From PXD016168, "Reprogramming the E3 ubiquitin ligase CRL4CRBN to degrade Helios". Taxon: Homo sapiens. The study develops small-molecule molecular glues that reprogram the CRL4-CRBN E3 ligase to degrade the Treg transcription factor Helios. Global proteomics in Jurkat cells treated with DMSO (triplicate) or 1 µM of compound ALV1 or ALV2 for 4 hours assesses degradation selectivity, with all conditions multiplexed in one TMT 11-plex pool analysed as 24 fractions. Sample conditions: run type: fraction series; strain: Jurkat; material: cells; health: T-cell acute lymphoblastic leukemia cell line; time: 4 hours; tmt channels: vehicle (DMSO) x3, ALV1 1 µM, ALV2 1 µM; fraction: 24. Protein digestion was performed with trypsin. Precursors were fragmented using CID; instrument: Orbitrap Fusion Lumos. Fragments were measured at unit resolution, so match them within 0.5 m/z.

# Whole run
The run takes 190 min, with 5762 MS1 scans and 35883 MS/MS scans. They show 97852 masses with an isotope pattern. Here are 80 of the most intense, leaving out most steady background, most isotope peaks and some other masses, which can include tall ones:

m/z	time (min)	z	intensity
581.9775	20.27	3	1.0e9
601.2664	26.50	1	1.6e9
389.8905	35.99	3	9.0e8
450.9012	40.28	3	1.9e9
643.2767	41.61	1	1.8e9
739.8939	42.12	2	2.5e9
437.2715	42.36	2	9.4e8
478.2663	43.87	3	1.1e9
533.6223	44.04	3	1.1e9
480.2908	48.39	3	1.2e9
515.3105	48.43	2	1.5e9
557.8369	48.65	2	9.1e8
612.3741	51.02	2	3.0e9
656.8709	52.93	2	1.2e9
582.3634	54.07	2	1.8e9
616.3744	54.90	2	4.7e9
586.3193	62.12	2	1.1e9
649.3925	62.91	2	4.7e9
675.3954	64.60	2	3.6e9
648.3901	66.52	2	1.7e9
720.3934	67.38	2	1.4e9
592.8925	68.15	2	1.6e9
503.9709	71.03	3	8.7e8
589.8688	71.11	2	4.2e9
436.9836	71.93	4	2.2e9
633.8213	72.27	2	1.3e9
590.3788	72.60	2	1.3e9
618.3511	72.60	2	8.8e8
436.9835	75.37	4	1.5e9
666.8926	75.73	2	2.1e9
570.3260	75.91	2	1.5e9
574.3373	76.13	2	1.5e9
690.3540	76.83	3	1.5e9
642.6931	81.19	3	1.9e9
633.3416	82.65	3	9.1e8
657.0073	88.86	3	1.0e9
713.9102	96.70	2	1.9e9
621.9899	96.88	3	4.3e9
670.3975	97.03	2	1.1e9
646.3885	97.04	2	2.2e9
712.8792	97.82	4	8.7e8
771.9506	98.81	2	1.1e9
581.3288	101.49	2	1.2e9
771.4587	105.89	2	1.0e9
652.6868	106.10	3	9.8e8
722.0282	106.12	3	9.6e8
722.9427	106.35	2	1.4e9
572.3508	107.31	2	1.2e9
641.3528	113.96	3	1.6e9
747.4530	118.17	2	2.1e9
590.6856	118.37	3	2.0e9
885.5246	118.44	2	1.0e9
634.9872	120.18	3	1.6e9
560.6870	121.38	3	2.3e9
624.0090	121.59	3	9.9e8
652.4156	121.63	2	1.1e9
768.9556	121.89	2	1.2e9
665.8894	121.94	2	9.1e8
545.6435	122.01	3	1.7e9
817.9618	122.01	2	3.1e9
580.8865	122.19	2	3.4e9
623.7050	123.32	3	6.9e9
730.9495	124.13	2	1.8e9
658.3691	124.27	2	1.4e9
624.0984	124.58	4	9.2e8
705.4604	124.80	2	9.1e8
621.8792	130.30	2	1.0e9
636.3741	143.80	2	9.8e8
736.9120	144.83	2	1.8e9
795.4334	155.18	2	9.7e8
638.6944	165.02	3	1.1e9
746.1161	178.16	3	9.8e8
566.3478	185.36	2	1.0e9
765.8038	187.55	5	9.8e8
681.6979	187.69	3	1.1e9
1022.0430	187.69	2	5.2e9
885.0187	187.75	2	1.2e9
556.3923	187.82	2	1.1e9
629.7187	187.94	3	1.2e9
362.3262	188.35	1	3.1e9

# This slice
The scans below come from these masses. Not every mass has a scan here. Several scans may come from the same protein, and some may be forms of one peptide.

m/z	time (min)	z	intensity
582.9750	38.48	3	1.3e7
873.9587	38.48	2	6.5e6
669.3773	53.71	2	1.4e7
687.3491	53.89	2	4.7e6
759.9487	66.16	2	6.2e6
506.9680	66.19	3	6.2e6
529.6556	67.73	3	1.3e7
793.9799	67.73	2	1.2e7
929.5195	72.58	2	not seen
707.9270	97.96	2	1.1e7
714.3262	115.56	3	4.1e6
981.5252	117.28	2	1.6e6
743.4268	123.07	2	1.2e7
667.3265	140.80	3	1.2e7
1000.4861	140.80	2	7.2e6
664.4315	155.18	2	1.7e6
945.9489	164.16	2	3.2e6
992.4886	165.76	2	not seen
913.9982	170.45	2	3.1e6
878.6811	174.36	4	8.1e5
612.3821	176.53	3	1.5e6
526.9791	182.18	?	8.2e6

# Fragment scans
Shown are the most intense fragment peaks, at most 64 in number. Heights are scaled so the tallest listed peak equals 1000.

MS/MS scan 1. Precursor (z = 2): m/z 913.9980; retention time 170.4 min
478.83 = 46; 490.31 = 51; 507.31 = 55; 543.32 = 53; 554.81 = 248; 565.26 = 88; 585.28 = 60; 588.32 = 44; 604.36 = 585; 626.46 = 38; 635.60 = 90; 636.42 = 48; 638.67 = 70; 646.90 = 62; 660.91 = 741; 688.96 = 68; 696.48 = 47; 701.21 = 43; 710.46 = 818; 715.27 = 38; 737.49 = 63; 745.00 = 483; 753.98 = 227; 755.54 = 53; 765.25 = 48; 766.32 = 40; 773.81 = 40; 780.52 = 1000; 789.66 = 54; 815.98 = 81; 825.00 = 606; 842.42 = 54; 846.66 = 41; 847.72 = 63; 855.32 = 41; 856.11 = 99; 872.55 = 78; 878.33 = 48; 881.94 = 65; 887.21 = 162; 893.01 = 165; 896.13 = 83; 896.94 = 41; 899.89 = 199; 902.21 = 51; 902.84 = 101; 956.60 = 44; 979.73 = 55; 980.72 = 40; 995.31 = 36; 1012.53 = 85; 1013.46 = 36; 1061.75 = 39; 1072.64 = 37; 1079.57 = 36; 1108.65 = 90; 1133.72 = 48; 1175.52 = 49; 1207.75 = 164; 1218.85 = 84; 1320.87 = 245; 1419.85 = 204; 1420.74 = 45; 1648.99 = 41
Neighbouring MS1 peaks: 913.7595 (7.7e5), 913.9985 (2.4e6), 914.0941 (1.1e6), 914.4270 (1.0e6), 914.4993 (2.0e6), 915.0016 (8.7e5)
Annotated peaks: 507.31 (y5+) | 1072.64 (y10+) | 585.28 (b3+ +[+229.1629]-LIE) | 755.54 (b5+ +GL) | 842.42 (b6+ +S) | 979.73 (b7+ +H) | 1108.65 (b8+ +E) | 554.81 (b8++) | 1207.75 (b9+ +V) | 604.36 (b9++) | 1320.87 (b10+ +I) | 660.91 (b10++) | 1419.85 (b11+ +V) | 710.46 (b11++) | 753.98 (b12++ +S) | 1648.99 (b14+ +AA) | 825.00 (b14++) | 737.49 (b5-H2O+) | 745.00 (b12-H2O++) | 780.52 (b13-H2O++) | 980.72 (b7+ 13C) | 1420.74 (b11+ 13C)
Likeliest peptide: [+229.1629]-LIEGLSHEVIVSAAC[+57.0215] [99%]
Protein: Protein RCC2 (RCC2, Q9P258)

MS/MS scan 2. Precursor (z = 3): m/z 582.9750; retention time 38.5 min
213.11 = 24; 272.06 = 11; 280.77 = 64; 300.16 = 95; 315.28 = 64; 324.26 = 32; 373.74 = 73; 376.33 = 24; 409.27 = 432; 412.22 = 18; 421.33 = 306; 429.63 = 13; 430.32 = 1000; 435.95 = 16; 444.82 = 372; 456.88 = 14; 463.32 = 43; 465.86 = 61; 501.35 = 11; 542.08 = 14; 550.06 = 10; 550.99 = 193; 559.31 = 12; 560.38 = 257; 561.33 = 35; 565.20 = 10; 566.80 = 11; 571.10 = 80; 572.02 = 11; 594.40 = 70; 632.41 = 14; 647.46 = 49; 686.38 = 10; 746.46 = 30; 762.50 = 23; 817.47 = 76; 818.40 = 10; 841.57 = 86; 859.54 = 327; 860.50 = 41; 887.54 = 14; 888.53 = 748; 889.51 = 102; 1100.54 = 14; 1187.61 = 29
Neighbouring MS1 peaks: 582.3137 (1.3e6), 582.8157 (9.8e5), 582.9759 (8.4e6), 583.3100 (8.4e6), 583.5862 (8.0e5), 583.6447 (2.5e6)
Annotated peaks: 376.33 (y1+ +K[+229.1629]) | 463.32 (y2+ +S) | 560.38 (y3+ +P) | 280.77 (y3++) | 647.46 (y4+ +S) | 324.26 (y4++) | 762.50 (y5+ +D) | 859.54 (y6+ +P) | 430.32 (y6++) | 465.86 (y7++ +A) | 632.41 (b3+ +[+229.1629]-EC[+57.0215]I) | 746.46 (b4+ +N) | 373.74 (b4++) | 817.47 (b5+ +A) | 409.27 (b5++) | 888.53 (b6+ +A) | 444.82 (b6++) | 1100.54 (b8+ +PD) | 550.99 (b8++) | 1187.61 (b9+ +S) | 594.40 (b9++) | 841.57 (y6-H2O+) | 421.33 (y6-H2O++) | 561.33 (y3+ 13C) | 818.40 (b5+ 13C) | 860.50 (y6+ 13C) | 889.51 (b6+ 13C)
Likeliest peptide: [+229.1629]-EC[+57.0215]INAAPDSPSK[+229.1629] [99%]
Protein: BRCA1-associated protein (BRAP, Q7Z569)

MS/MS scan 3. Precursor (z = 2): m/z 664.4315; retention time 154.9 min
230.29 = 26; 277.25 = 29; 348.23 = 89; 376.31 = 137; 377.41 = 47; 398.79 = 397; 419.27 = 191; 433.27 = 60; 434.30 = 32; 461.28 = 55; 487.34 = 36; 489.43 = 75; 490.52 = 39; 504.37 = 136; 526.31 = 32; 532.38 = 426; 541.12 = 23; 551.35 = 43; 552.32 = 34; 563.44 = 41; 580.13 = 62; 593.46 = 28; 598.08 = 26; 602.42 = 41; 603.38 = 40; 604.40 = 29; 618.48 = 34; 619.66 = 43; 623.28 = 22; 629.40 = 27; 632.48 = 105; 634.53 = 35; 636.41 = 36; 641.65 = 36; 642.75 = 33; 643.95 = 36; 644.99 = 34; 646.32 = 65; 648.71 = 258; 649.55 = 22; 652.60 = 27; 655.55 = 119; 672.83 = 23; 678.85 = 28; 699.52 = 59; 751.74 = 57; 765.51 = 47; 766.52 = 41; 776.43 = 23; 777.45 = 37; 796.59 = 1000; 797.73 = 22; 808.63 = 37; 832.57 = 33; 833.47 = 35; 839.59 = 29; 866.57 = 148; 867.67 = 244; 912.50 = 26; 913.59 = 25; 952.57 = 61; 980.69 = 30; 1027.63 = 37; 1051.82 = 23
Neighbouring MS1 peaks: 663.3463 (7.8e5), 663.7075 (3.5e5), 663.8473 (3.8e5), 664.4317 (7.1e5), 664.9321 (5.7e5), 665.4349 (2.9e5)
Annotated peaks: 376.31 (y1+ +K[+229.1629]) | 489.43 (y2+ +I) | 602.42 (y3+ +I) | 699.52 (y4+ +P) | 796.59 (y5+ +P) | 398.79 (y5++) | 867.67 (y6+ +A) | 980.69 (y7+ +I) | 1051.82 (y8+ +A) | 277.25 (b2+ +YL) | 348.23 (b3+ +A) | 461.28 (b4+ +I) | 532.38 (b5+ +A) | 629.40 (b6+ +P) | 839.59 (b8+ +PI) | 952.57 (b9+ +I) | 433.27 (a4+) | 504.37 (a5+) | 655.55 (prec-H2O++) | 377.41 (y1+ 13C) | 797.73 (y5+ 13C)
Likeliest peptide: YLAIAPPIIK[+229.1629] [99%]
Protein: DNA damage-binding protein 1 (DDB1, Q16531)

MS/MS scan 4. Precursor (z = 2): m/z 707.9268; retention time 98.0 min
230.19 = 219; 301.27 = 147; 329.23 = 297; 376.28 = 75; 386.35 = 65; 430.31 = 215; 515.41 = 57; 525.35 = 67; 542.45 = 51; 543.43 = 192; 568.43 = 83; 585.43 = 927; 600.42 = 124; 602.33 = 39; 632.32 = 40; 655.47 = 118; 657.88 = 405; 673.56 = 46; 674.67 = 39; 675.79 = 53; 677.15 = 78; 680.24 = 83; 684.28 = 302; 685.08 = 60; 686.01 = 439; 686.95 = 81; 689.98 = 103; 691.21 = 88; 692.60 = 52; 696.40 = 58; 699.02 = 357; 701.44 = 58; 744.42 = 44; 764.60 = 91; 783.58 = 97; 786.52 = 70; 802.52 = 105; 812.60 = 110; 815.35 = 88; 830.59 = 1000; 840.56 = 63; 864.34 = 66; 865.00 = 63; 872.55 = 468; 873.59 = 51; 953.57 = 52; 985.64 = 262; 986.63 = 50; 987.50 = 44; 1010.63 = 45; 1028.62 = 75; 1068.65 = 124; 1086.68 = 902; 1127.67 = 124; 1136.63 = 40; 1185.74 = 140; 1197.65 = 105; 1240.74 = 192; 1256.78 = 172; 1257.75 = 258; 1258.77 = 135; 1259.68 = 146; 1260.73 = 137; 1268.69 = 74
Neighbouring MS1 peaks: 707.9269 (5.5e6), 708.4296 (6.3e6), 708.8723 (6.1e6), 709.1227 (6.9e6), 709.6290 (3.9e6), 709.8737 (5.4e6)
Annotated peaks: 585.43 (y5+) | 872.55 (y8+ +GTQ[+0.9840]) | 985.64 (y9+ +L) | 1086.68 (y10+ +T) | 329.23 (b1+ +[+229.1629]-V) | 430.31 (b2+ +T) | 543.43 (b3+ +L) | 600.42 (b4+ +G) | 701.44 (b5+ +T) | 830.59 (b6+ +Q[+0.9840]) | 1028.62 (b8+ +PT) | 1127.67 (b9+ +V) | 1240.74 (b10+ +L) | 568.43 (y5-NH3+) | 696.40 (y6-H2O+) | 1068.65 (y10-H2O+) | 525.35 (b3-H2O+) | 812.60 (b6-H2O+) | 1010.63 (b8-H2O+) | 301.27 (a1+) | 515.41 (a3+) | 673.56 (a5+) | 802.52 (a6+) | 699.02 (prec-H2O++) | 873.59 (y8+ 13C) | 986.63 (y9+ 13C)
Likeliest peptide: [+229.1629]-VTLGTQ[+0.9840]PTVLR [98%]
Protein: DNA damage-binding protein 1 (DDB1, Q16531)

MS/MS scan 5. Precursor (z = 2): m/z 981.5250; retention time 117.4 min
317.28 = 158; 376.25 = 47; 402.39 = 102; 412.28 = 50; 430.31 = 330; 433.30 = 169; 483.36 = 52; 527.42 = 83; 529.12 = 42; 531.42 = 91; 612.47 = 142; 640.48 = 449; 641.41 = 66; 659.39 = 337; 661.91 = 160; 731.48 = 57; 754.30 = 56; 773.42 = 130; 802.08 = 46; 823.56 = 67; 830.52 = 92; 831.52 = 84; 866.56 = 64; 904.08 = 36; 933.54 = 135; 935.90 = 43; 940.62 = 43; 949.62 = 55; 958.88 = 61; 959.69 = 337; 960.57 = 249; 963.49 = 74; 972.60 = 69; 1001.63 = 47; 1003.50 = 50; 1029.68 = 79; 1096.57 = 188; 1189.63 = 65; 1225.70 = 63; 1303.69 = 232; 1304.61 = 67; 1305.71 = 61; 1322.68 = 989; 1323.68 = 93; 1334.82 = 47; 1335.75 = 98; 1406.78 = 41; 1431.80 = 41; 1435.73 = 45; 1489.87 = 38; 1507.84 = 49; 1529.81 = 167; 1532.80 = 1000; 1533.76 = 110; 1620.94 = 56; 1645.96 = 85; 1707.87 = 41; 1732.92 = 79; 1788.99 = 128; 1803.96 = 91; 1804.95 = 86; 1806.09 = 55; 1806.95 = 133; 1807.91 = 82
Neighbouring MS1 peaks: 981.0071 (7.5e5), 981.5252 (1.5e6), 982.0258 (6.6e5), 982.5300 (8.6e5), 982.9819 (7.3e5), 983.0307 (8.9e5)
Annotated peaks: 376.25 (y1+ +K[+229.1629]) | 433.30 (y2+ +G) | 659.39 (y4+ +PE) | 773.42 (y5+ +N) | 933.54 (y6+ +C[+57.0215]) | 1096.57 (y7+ +Y) | 1225.70 (y8+ +E) | 1322.68 (y9+ +P) | 661.91 (y9++) | 1435.73 (y10+ +L) | 1532.80 (y11+ +P) | 1645.96 (y12+ +L) | 823.56 (y12++) | 317.28 (b1+ +[+229.1629]-S) | 430.31 (b2+ +L) | 527.42 (b3+ +P) | 640.48 (b4+ +L) | 866.56 (b6+ +PE) | 1029.68 (b7+ +Y) | 1189.63 (b8+ +C[+57.0215]) | 1303.69 (b9+ +N) | 1529.81 (b11+ +PE) | 412.28 (b2-H2O+) | 402.39 (a2+) | 612.47 (a4+) | 1001.63 (a7+) | 972.60 (prec-H2O++) | 1323.68 (y9+ 13C) | 1533.76 (y11+ 13C)
Likeliest peptide: [+229.1629]-SLPLPEYC[+57.0215]NPEGK[+229.1629] [99%]
Protein: Probable JmjC domain-containing histone demethylation protein 2C (JMJD1C, Q15652)

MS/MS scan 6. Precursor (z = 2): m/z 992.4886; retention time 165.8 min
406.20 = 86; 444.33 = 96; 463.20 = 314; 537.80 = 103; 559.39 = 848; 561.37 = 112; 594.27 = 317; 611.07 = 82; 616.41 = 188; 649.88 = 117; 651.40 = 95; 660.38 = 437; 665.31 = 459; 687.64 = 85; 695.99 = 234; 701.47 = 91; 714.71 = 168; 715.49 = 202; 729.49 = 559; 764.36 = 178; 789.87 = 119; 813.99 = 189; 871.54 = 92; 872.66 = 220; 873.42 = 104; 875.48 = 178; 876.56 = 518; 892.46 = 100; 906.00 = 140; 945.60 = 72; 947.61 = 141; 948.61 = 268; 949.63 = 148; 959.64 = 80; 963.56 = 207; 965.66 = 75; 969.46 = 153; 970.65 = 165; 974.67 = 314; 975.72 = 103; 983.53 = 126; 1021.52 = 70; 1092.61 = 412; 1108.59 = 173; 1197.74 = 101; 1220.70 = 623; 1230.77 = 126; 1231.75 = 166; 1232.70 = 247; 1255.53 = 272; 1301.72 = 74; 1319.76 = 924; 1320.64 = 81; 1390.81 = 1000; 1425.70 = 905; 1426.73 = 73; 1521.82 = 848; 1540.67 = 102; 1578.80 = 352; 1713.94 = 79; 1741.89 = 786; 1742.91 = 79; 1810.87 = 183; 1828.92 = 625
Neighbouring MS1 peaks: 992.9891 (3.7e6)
Annotated peaks: 406.20 (y3+ +YSH) | 463.20 (y4+ +G) | 594.27 (y5+ +M) | 665.31 (y6+ +A) | 764.36 (y7+ +V) | 892.46 (y8+ +Q) | 1021.52 (y9+ +E) | 1108.59 (y10+ +S) | 1255.53 (y11+ +F) | 1425.70 (y13+ +GI) | 1540.67 (y14+ +D) | 444.33 (b2+ +[+229.1629]-TL) | 559.39 (b3+ +D) | 616.41 (b4+ +G) | 729.49 (b5+ +I) | 876.56 (b6+ +F) | 963.56 (b7+ +S) | 1092.61 (b8+ +E) | 1220.70 (b9+ +Q) | 1319.76 (b10+ +V) | 1390.81 (b11+ +A) | 1521.82 (b12+ +M) | 1578.80 (b13+ +G) | 1741.89 (b14+ +Y) | 1828.92 (b15+ +S) | 875.48 (y8-NH3+) | 945.60 (b7-H2O+) | 1301.72 (b10-H2O+) | 1810.87 (b15-H2O+) | 701.47 (a5+) | 1713.94 (a14+) | 983.53 (prec-H2O++) | 1320.64 (b10+ 13C) | 1426.73 (y13+ 13C) | 1742.91 (b14+ 13C)
Likeliest peptide: [+229.1629]-TLDGIFSEQVAMGYSH [99%]
Protein: Protein RCC2 (RCC2, Q9P258)

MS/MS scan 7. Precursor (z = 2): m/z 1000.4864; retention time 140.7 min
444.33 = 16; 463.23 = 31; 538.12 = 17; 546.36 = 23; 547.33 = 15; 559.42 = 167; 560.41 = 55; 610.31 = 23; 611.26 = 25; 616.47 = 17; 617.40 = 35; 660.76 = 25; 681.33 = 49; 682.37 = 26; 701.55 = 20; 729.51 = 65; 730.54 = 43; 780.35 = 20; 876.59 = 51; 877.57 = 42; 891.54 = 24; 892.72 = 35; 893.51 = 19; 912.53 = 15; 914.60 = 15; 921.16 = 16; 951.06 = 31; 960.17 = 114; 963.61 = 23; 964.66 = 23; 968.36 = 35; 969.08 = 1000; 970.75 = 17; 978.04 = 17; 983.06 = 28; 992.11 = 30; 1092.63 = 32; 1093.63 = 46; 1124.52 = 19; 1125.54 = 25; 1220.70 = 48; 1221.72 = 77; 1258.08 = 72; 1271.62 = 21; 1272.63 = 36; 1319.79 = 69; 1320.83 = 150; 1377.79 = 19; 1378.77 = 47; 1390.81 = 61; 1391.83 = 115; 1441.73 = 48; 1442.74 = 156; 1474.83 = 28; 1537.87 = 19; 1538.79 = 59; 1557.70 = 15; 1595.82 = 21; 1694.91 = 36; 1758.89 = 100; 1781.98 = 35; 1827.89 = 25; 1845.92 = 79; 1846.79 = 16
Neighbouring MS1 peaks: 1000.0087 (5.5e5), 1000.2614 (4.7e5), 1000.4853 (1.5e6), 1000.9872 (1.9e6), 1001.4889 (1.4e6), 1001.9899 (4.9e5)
Against scan 6, the neutral mass is about 16.00 Da heavier. Shared peaks include that scan's b5+, b6+, b7+, b8+, b9+, b10+, b11+ and y4+. Shifted by that mass: that scan's b12+ to 1537.87, y5+ to 610.31, y6+ to 681.33, y7+ to 780.35, y11+ to 1271.62.
Annotated peaks: 463.23 (y4+) | 610.31 (y5+ +M[+15.9949]) | 681.33 (y6+ +A) | 780.35 (y7+ +V) | 1271.62 (y11+) | 1441.73 (y13+ +GI) | 444.33 (b2+ +[+229.1629]-TL) | 559.42 (b3+ +D) | 616.47 (b4+ +G) | 729.51 (b5+ +I) | 876.59 (b6+ +F) | 963.61 (b7+ +S) | 1092.63 (b8+ +E) | 1220.70 (b9+ +Q) | 1319.79 (b10+ +V) | 1390.81 (b11+ +A) | 1537.87 (b12+ +M[+15.9949]) | 1538.79 (y14-H2O+) | 1827.89 (b15-NH3+) | 701.55 (a5+) | 560.41 (b3+ 13C) | 682.37 (y6+ 13C)
Likeliest peptide: [+229.1629]-TLDGIFSEQVAM[+15.9949]GYSH [99%]
Protein: Protein RCC2 (RCC2, Q9P258)

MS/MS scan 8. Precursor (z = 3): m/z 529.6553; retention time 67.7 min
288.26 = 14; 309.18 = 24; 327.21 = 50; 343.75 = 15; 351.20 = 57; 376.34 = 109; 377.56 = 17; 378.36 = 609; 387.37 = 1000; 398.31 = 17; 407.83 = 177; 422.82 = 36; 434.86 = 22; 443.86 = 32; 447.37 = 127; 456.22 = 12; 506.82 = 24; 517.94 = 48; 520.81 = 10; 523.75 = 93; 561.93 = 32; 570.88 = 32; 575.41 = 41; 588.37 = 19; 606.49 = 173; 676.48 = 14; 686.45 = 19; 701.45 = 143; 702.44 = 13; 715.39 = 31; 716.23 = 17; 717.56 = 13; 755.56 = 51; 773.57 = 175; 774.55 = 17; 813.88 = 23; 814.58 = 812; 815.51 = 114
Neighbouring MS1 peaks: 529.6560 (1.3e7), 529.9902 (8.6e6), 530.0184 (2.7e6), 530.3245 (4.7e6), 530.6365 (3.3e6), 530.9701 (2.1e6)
Annotated peaks: 376.34 (y1+ +K[+229.1629]) | 447.37 (y2+ +A) | 575.41 (y3+ +Q) | 773.57 (y5+ +PT) | 387.37 (y5++) | 443.86 (y6++ +I) | 701.45 (b4+) | 814.58 (b5+ +I) | 407.83 (b5++) | 506.82 (b7++ +PT) | 570.88 (b8++ +Q) | 606.49 (b9++ +A) | 755.56 (y5-H2O+) | 378.36 (y5-H2O++) | 434.86 (y6-H2O++) | 561.93 (b8-H2O++) | 523.75 (prec-H2O+++) | 702.44 (b4+ 13C) | 774.55 (y5+ 13C) | 815.51 (b5+ 13C)
Likeliest peptide: [+229.1629]-TQEIIPTQAK[+229.1629] [99%]
Protein: Conserved oligomeric Golgi complex subunit 1 (COG1, Q8WTW3)

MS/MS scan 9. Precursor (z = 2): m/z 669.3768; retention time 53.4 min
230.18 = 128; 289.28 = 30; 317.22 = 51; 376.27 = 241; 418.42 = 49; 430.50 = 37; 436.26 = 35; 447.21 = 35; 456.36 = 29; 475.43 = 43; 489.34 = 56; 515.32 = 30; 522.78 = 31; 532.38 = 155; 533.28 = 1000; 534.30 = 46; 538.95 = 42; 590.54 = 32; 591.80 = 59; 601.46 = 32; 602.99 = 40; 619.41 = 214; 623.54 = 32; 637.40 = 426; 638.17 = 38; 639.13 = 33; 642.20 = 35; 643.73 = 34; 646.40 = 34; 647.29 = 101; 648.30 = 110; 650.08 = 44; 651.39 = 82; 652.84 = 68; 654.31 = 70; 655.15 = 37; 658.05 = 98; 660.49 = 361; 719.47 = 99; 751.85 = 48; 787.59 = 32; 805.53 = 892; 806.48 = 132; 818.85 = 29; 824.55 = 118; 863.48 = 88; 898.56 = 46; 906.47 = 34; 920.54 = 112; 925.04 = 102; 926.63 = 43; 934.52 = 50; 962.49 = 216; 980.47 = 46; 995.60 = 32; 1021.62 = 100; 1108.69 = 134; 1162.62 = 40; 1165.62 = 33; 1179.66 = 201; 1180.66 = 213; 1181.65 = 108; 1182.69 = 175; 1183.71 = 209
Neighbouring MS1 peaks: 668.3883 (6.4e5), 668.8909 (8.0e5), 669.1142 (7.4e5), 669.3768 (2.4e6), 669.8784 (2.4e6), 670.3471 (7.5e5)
Annotated peaks: 376.27 (y1+ +K[+229.1629]) | 475.43 (y2+ +V) | 532.38 (y3+ +G) | 619.41 (y4+ +S) | 805.53 (y5+ +W) | 920.54 (y6+ +D) | 1021.62 (y7+ +T) | 317.22 (b1+ +[+229.1629]-S) | 418.42 (b2+ +T) | 533.28 (b3+ +D) | 719.47 (b4+ +W) | 863.48 (b6+ +SG) | 962.49 (b7+ +V) | 601.46 (y4-H2O+) | 787.59 (y5-H2O+) | 515.32 (b3-H2O+) | 289.28 (a1+) | 934.52 (a7+) | 660.49 (prec-H2O++) | 534.30 (b3+ 13C)
Likeliest peptide: [+229.1629]-STDWSGVK[+229.1629] [99%]
Protein: Serine/threonine-protein kinase ATR (ATR, Q13535)

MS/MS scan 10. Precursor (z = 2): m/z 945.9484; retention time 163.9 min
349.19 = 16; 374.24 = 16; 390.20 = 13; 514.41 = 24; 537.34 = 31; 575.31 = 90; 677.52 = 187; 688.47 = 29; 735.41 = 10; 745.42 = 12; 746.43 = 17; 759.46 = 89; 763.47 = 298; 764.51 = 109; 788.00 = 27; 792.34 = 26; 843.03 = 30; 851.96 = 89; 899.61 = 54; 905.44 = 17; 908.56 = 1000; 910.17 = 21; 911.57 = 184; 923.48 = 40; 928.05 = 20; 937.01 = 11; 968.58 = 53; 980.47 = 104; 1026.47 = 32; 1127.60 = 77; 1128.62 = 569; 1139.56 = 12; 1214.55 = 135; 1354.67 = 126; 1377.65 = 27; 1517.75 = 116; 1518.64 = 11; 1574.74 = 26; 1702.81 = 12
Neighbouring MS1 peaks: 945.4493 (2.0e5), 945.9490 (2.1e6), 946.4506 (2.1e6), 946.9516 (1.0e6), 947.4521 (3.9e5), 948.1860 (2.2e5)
Annotated peaks: 374.24 (y4+) | 537.34 (y5+ +Y) | 763.47 (y7+ +PE) | 923.48 (y8+ +C[+57.0215]) | 980.47 (y9+ +G) | 1127.60 (y10+ +F) | 1214.55 (y11+ +S) | 1377.65 (y12+ +Y) | 514.41 (b3+ +[+229.1629]-GNL) | 677.52 (b4+ +Y) | 764.51 (b5+ +S) | 911.57 (b6+ +F) | 968.58 (b7+ +G) | 1128.62 (b8+ +C[+57.0215]) | 1354.67 (b10+ +PE) | 1517.75 (b11+ +Y) | 1574.74 (b12+ +G) | 1702.81 (b13+ +Q) | 745.42 (y7-H2O+) | 905.44 (y8-H2O+) | 1518.64 (b11+ 13C)
Likeliest peptide: [+229.1629]-GNLYSFGC[+57.0215]PEYGQLG [99%]
Protein: Protein RCC2 (RCC2, Q9P258)

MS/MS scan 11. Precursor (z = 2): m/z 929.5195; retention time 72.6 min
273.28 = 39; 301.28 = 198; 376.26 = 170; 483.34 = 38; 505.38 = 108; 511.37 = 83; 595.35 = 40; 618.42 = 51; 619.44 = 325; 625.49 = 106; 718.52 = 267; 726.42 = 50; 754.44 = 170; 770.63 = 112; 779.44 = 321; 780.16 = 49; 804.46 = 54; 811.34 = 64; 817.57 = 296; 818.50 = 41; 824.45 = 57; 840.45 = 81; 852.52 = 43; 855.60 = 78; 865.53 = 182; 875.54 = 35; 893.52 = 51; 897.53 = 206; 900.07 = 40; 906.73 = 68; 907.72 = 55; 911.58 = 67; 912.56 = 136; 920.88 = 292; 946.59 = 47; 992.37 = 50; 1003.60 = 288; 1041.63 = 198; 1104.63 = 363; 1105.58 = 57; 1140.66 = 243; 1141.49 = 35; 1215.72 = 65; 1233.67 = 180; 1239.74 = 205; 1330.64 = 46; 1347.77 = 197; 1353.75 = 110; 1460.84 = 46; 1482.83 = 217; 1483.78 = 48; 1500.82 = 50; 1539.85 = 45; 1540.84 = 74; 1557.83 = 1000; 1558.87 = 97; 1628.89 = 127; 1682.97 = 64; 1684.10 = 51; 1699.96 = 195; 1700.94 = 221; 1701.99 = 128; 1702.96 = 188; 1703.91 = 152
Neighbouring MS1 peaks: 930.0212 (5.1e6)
Annotated peaks: 376.26 (y1+ +K[+229.1629]) | 505.38 (y2+ +E) | 619.44 (y3+ +N) | 718.52 (y4+ +V) | 817.57 (y5+ +V) | 946.59 (y6+ +E) | 1003.60 (y7+ +G) | 1104.63 (y8+ +T) | 1233.67 (y9+ +E) | 1347.77 (y10+ +N) | 1460.84 (y11+ +L) | 1557.83 (y12+ +P) | 779.44 (y12++) | 301.28 (b1+ +[+229.1629]-A) | 511.37 (b3+ +PL) | 625.49 (b4+ +N) | 754.44 (b5+ +E) | 855.60 (b6+ +T) | 912.56 (b7+ +G) | 1041.63 (b8+ +E) | 1140.66 (b9+ +V) | 1239.74 (b10+ +V) | 1353.75 (b11+ +N) | 1482.83 (b12+ +E) | 1215.72 (y9-H2O+) | 1330.64 (y10-NH3+) | 1539.85 (y12-H2O+) | 1540.84 (y12-NH3+) | 770.63 (y12-H2O++) | 273.28 (a1+) | 483.34 (a3+) | 726.42 (a5+) | 920.88 (prec-H2O++) | 818.50 (y5+ 13C) | 1105.58 (y8+ 13C) | 1141.49 (b9+ 13C) | 1483.78 (b12+ 13C) | 1558.87 (y12+ 13C)
Likeliest peptide: [+229.1629]-APLNETGEVVNEK[+229.1629] [99%]
Protein: Serine/threonine-protein kinase ATR (ATR, Q13535)

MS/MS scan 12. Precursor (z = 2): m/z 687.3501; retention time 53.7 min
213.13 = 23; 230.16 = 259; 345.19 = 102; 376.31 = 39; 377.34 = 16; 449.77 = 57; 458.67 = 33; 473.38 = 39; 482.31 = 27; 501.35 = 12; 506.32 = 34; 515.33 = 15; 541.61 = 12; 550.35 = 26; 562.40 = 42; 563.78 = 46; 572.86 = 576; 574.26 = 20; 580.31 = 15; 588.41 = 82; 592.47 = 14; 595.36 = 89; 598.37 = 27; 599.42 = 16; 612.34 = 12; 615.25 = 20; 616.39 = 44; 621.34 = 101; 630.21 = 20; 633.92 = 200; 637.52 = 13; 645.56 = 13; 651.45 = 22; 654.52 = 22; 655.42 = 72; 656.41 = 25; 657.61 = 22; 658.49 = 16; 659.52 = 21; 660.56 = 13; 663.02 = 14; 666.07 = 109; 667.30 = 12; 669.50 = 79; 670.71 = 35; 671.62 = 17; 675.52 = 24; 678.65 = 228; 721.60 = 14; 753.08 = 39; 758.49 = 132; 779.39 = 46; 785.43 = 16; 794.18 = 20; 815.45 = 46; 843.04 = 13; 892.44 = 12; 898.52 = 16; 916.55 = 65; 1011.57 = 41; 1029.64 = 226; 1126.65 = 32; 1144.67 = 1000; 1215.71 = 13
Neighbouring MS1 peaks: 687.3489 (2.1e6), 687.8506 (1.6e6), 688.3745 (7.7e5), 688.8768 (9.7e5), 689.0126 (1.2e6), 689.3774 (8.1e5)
Annotated peaks: 230.16 (y2+ +PN) | 616.39 (y6+) | 779.39 (y7+ +Y) | 482.31 (b2+ +[+229.1629]-DH) | 595.36 (b3+ +L) | 758.49 (b4+ +Y) | 815.45 (b5+ +G) | 916.55 (b6+ +T) | 1144.67 (b8+ +LD) | 572.86 (b8++) | 621.34 (b9++ +P) | 213.13 (y2-NH3+) | 598.37 (y6-H2O+) | 1126.65 (b8-H2O+) | 345.19 (y3+ or b1+) | 1029.64 (b7+ or y9+) | 678.65 (prec-H2O++)
Likeliest peptide: [+229.1629]-DHLYGTLDPN [99%]
Protein: Cytoplasmic dynein 1 heavy chain 1 (DYNC1H1, Q14204)

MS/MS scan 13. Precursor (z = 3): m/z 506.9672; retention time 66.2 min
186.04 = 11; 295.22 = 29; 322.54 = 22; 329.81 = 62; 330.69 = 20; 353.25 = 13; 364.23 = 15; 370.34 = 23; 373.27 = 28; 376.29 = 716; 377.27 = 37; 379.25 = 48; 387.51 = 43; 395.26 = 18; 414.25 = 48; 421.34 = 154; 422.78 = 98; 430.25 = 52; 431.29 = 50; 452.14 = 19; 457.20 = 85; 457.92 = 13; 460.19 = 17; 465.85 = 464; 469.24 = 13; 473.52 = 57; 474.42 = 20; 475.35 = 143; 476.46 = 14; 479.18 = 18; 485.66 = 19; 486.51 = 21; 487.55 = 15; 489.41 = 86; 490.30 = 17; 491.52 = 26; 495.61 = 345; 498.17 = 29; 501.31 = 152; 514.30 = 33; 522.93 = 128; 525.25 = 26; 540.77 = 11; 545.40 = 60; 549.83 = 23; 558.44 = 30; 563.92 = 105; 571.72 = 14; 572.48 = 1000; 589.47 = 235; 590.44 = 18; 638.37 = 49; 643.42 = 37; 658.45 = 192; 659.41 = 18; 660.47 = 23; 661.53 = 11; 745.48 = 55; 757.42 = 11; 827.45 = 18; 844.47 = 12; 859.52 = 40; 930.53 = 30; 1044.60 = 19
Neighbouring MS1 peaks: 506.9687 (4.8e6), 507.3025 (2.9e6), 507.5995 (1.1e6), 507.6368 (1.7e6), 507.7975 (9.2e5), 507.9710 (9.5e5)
Annotated peaks: 376.29 (y1+ +K[+229.1629]) | 475.35 (y2+ +V) | 589.47 (y3+ +N) | 295.22 (y3++) | 660.47 (y4+ +A) | 545.40 (b3+ +[+229.1629]-DSI) | 658.45 (b4+ +I) | 745.48 (b5+ +S) | 373.27 (b5++) | 859.52 (b6+ +N) | 430.25 (b6++) | 930.53 (b7+ +A) | 465.85 (b7++) | 1044.60 (b8+ +N) | 522.93 (b8++) | 572.48 (b9++ +V) | 643.42 (y4-NH3+) | 414.25 (b2-H2O+) | 421.34 (b6-H2O++) | 501.31 (prec-H2O+++) | 377.27 (y1+ 13C) | 476.46 (y2+ 13C) | 590.44 (y3+ 13C) | 659.41 (b4+ 13C) | 661.53 (y4+ 13C)
Likeliest peptide: [+229.1629]-DSIISNANVK[+229.1629] [99%]
Protein: Probable JmjC domain-containing histone demethylation protein 2C (JMJD1C, Q15652)

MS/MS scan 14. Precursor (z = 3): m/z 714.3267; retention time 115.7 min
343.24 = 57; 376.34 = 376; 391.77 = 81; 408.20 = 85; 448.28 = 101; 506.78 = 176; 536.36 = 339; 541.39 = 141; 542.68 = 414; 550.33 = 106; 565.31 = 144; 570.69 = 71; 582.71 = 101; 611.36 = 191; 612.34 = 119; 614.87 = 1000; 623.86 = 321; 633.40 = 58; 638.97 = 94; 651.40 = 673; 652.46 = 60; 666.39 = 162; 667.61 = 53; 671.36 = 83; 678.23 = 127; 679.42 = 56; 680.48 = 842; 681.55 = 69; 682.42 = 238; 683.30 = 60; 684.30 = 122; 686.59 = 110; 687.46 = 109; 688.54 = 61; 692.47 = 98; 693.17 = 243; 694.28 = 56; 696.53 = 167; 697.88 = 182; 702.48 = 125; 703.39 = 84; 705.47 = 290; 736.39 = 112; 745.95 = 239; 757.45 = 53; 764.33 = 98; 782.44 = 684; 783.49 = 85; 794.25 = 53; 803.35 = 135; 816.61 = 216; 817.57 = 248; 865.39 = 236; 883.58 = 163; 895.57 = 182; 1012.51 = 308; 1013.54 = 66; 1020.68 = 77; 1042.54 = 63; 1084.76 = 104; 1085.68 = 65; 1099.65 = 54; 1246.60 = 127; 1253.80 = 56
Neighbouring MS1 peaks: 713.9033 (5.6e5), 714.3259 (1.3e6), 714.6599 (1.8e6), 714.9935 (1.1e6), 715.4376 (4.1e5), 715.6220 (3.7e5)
Annotated peaks: 376.34 (y1+ +K[+229.1629]) | 536.36 (y2+ +C[+57.0215]) | 651.40 (y3+ +D) | 782.44 (y4+ +M) | 391.77 (y4++) | 895.57 (y5+ +I) | 1042.54 (y6+ +M[+15.9949]) | 565.31 (y7++ +S) | 638.97 (y8++ +F) | 448.28 (b2+ +[+229.1629]-M[+15.9949]A) | 736.39 (b5+ +C[+57.0215]GA) | 865.39 (b6+ +E) | 1012.51 (b7+ +F) | 506.78 (b7++) | 1099.65 (b8+ +S) | 550.33 (b8++) | 1246.60 (b9+ +M[+15.9949]) | 623.86 (b9++) | 680.48 (b10++ +I) | 745.95 (b11++ +M) | 803.35 (b12++ +D) | 883.58 (b13++ +C[+57.0215]) | 633.40 (y3-H2O+) | 541.39 (b8-H2O++) | 614.87 (b9-H2O++) | 671.36 (b10-H2O++) | 652.46 (y3+ 13C) | 783.49 (y4+ 13C) | 1013.54 (b7+ 13C)
Likeliest peptide: [+229.1629]-M[+15.9949]AC[+57.0215]GAEFSM[+15.9949]IMDC[+57.0215]K[+229.1629] [99%]
Protein: Protein RCC2 (RCC2, Q9P258)

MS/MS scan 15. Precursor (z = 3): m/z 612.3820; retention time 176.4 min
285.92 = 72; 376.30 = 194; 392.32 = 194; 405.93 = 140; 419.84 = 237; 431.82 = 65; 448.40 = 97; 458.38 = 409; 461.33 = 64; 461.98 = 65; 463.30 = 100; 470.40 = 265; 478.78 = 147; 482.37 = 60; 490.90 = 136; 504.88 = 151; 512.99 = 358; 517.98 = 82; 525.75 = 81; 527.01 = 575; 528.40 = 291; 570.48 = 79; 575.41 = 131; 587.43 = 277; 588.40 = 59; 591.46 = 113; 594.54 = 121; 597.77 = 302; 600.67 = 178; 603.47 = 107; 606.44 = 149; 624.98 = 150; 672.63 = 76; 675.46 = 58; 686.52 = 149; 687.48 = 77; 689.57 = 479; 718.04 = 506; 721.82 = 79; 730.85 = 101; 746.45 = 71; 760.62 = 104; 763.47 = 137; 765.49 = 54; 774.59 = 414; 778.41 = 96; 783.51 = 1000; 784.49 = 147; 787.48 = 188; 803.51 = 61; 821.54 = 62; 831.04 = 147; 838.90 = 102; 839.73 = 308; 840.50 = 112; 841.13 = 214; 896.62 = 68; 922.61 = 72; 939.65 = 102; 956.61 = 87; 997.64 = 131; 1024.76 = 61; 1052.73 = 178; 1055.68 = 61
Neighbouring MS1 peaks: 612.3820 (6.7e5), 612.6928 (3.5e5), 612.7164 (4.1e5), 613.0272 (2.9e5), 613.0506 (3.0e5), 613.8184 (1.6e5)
Annotated peaks: 458.38 (y4+) | 587.43 (y5+ +E) | 686.52 (y6+ +V) | 783.51 (y7+ +P) | 392.32 (y7++) | 896.62 (y8+ +L) | 997.64 (y9+ +T) | 419.84 (b5++) | 939.65 (b6+ +T) | 470.40 (b6++) | 1052.73 (b7+ +L) | 527.01 (b7++) | 575.41 (b8++ +P) | 624.98 (b9++ +V) | 689.57 (b10++ +E) | 718.04 (b11++ +G) | 774.59 (b12++ +L) | 831.04 (b13++ +I) | 570.48 (y5-NH3+) | 482.37 (b2-NH3+) | 821.54 (b5-NH3+) | 922.61 (b6-NH3+) | 517.98 (b7-H2O++) | 606.44 (prec-H2O+++) | 588.40 (y5+ 13C) | 687.48 (y6+ 13C) | 784.49 (y7+ 13C)
Likeliest peptide: [+229.1629]-LRPLETLPVEGLIR [99%]
Protein: Cytoplasmic dynein 1 heavy chain 1 (DYNC1H1, Q14204)

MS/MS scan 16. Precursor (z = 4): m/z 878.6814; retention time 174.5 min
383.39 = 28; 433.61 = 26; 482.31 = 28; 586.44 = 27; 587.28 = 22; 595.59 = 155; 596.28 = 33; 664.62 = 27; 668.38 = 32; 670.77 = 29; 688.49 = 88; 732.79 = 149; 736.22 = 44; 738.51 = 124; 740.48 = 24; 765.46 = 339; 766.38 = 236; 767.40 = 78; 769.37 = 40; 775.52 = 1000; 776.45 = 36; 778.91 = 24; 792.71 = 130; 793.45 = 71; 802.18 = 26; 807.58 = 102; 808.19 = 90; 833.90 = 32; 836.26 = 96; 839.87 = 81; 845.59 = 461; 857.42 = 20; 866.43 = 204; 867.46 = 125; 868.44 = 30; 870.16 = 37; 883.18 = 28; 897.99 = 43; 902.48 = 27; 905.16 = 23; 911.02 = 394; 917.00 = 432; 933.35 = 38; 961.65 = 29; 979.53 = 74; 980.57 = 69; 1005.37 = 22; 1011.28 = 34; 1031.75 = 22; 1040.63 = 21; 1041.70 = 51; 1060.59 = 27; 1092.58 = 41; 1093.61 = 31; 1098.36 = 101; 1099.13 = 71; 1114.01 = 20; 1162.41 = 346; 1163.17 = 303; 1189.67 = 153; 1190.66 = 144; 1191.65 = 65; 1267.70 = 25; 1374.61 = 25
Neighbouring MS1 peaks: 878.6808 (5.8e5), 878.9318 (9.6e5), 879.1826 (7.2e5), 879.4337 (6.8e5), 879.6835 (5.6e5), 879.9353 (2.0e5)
Annotated peaks: 482.31 (y3+ +FC[+57.0215]R) | 668.38 (y4+ +W) | 765.46 (y5+ +P) | 866.43 (y6+ +T) | 979.53 (y7+ +L) | 1092.58 (y8+ +L) | 1189.67 (y9+ +P) | 595.59 (y9++) | 792.71 (b11++) | 1040.63 (b17++) | 1098.36 (b18++ +D) | 732.79 (b18+++) | 1162.41 (b19++ +Q) | 775.52 (b19+++) | 807.58 (b20+++ +P) | 867.46 (y6+ 13C) | 1093.61 (y8+ 13C) | 1190.66 (y9+ 13C)
Likeliest peptide: [+229.1629]-C[+57.0215]GLGYHQQC[+57.0215]HIPIAGSADQPLLTPWFC[+57.0215]R [99%]
Protein: PHD finger protein 19 (PHF19, Q5T6S3)

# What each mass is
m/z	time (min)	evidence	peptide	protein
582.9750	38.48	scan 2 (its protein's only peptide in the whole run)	[+229.1629]-EC[+57.0215]INAAPDSPSK[+229.1629]	BRAP (rests on one peptide)
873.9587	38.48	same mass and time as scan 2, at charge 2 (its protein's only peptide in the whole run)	[+229.1629]-EC[+57.0215]INAAPDSPSK[+229.1629]	BRAP (rests on one peptide)
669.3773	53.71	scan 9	[+229.1629]-STDWSGVK[+229.1629]	ATR
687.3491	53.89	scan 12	[+229.1629]-DHLYGTLDPN	DYNC1H1
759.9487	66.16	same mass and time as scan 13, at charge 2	[+229.1629]-DSIISNANVK[+229.1629]	JMJD1C
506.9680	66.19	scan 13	[+229.1629]-DSIISNANVK[+229.1629]	JMJD1C
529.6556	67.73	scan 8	[+229.1629]-TQEIIPTQAK[+229.1629]	COG1
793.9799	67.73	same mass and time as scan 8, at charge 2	[+229.1629]-TQEIIPTQAK[+229.1629]	COG1
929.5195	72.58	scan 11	[+229.1629]-APLNETGEVVNEK[+229.1629]	ATR
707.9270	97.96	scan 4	[+229.1629]-VTLGTQ[+0.9840]PTVLR	DDB1
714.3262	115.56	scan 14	[+229.1629]-M[+15.9949]AC[+57.0215]GAEFSM[+15.9949]IMDC[+57.0215]K[+229.1629]	RCC2
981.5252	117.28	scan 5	[+229.1629]-SLPLPEYC[+57.0215]NPEGK[+229.1629]	JMJD1C
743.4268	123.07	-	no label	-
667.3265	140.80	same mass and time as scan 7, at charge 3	[+229.1629]-TLDGIFSEQVAM[+15.9949]GYSH	RCC2
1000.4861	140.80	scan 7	[+229.1629]-TLDGIFSEQVAM[+15.9949]GYSH	RCC2
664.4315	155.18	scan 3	YLAIAPPIIK[+229.1629]	DDB1
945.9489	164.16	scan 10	[+229.1629]-GNLYSFGC[+57.0215]PEYGQLG	RCC2
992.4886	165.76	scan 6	[+229.1629]-TLDGIFSEQVAMGYSH	RCC2
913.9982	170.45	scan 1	[+229.1629]-LIEGLSHEVIVSAAC[+57.0215]	RCC2
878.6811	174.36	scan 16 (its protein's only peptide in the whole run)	[+229.1629]-C[+57.0215]GLGYHQQC[+57.0215]HIPIAGSADQPLLTPWFC[+57.0215]R	PHF19 (rests on one peptide)
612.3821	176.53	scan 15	[+229.1629]-LRPLETLPVEGLIR	DYNC1H1
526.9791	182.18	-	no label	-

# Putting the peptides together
- Scans 1, 6, 7, 10 and 14: 4 peptides of Protein RCC2 (RCC2, Q9P258). These scans cover residues 195-209, 259-287 and 480-495 of its 522 residues.
- Scans 3 and 4: 2 peptides of DNA damage-binding protein 1 (DDB1, Q16531). These scans cover residues 245-254 and 629-639 of its 1140 residues.
- Scans 5 and 13: 2 peptides of Probable JmjC domain-containing histone demethylation protein 2C (JMJD1C, Q15652). These scans cover residues 2227-2236 and 2284-2296 of its 2540 residues.
- Scans 9 and 11: 2 peptides of Serine/threonine-protein kinase ATR (ATR, Q13535). These scans cover residues 1468-1475 and 2575-2587 of its 2644 residues.
- Scans 12 and 15: 2 peptides of Cytoplasmic dynein 1 heavy chain 1 (DYNC1H1, Q14204). These scans cover residues 2262-2271 and 2810-2823 of its 4646 residues.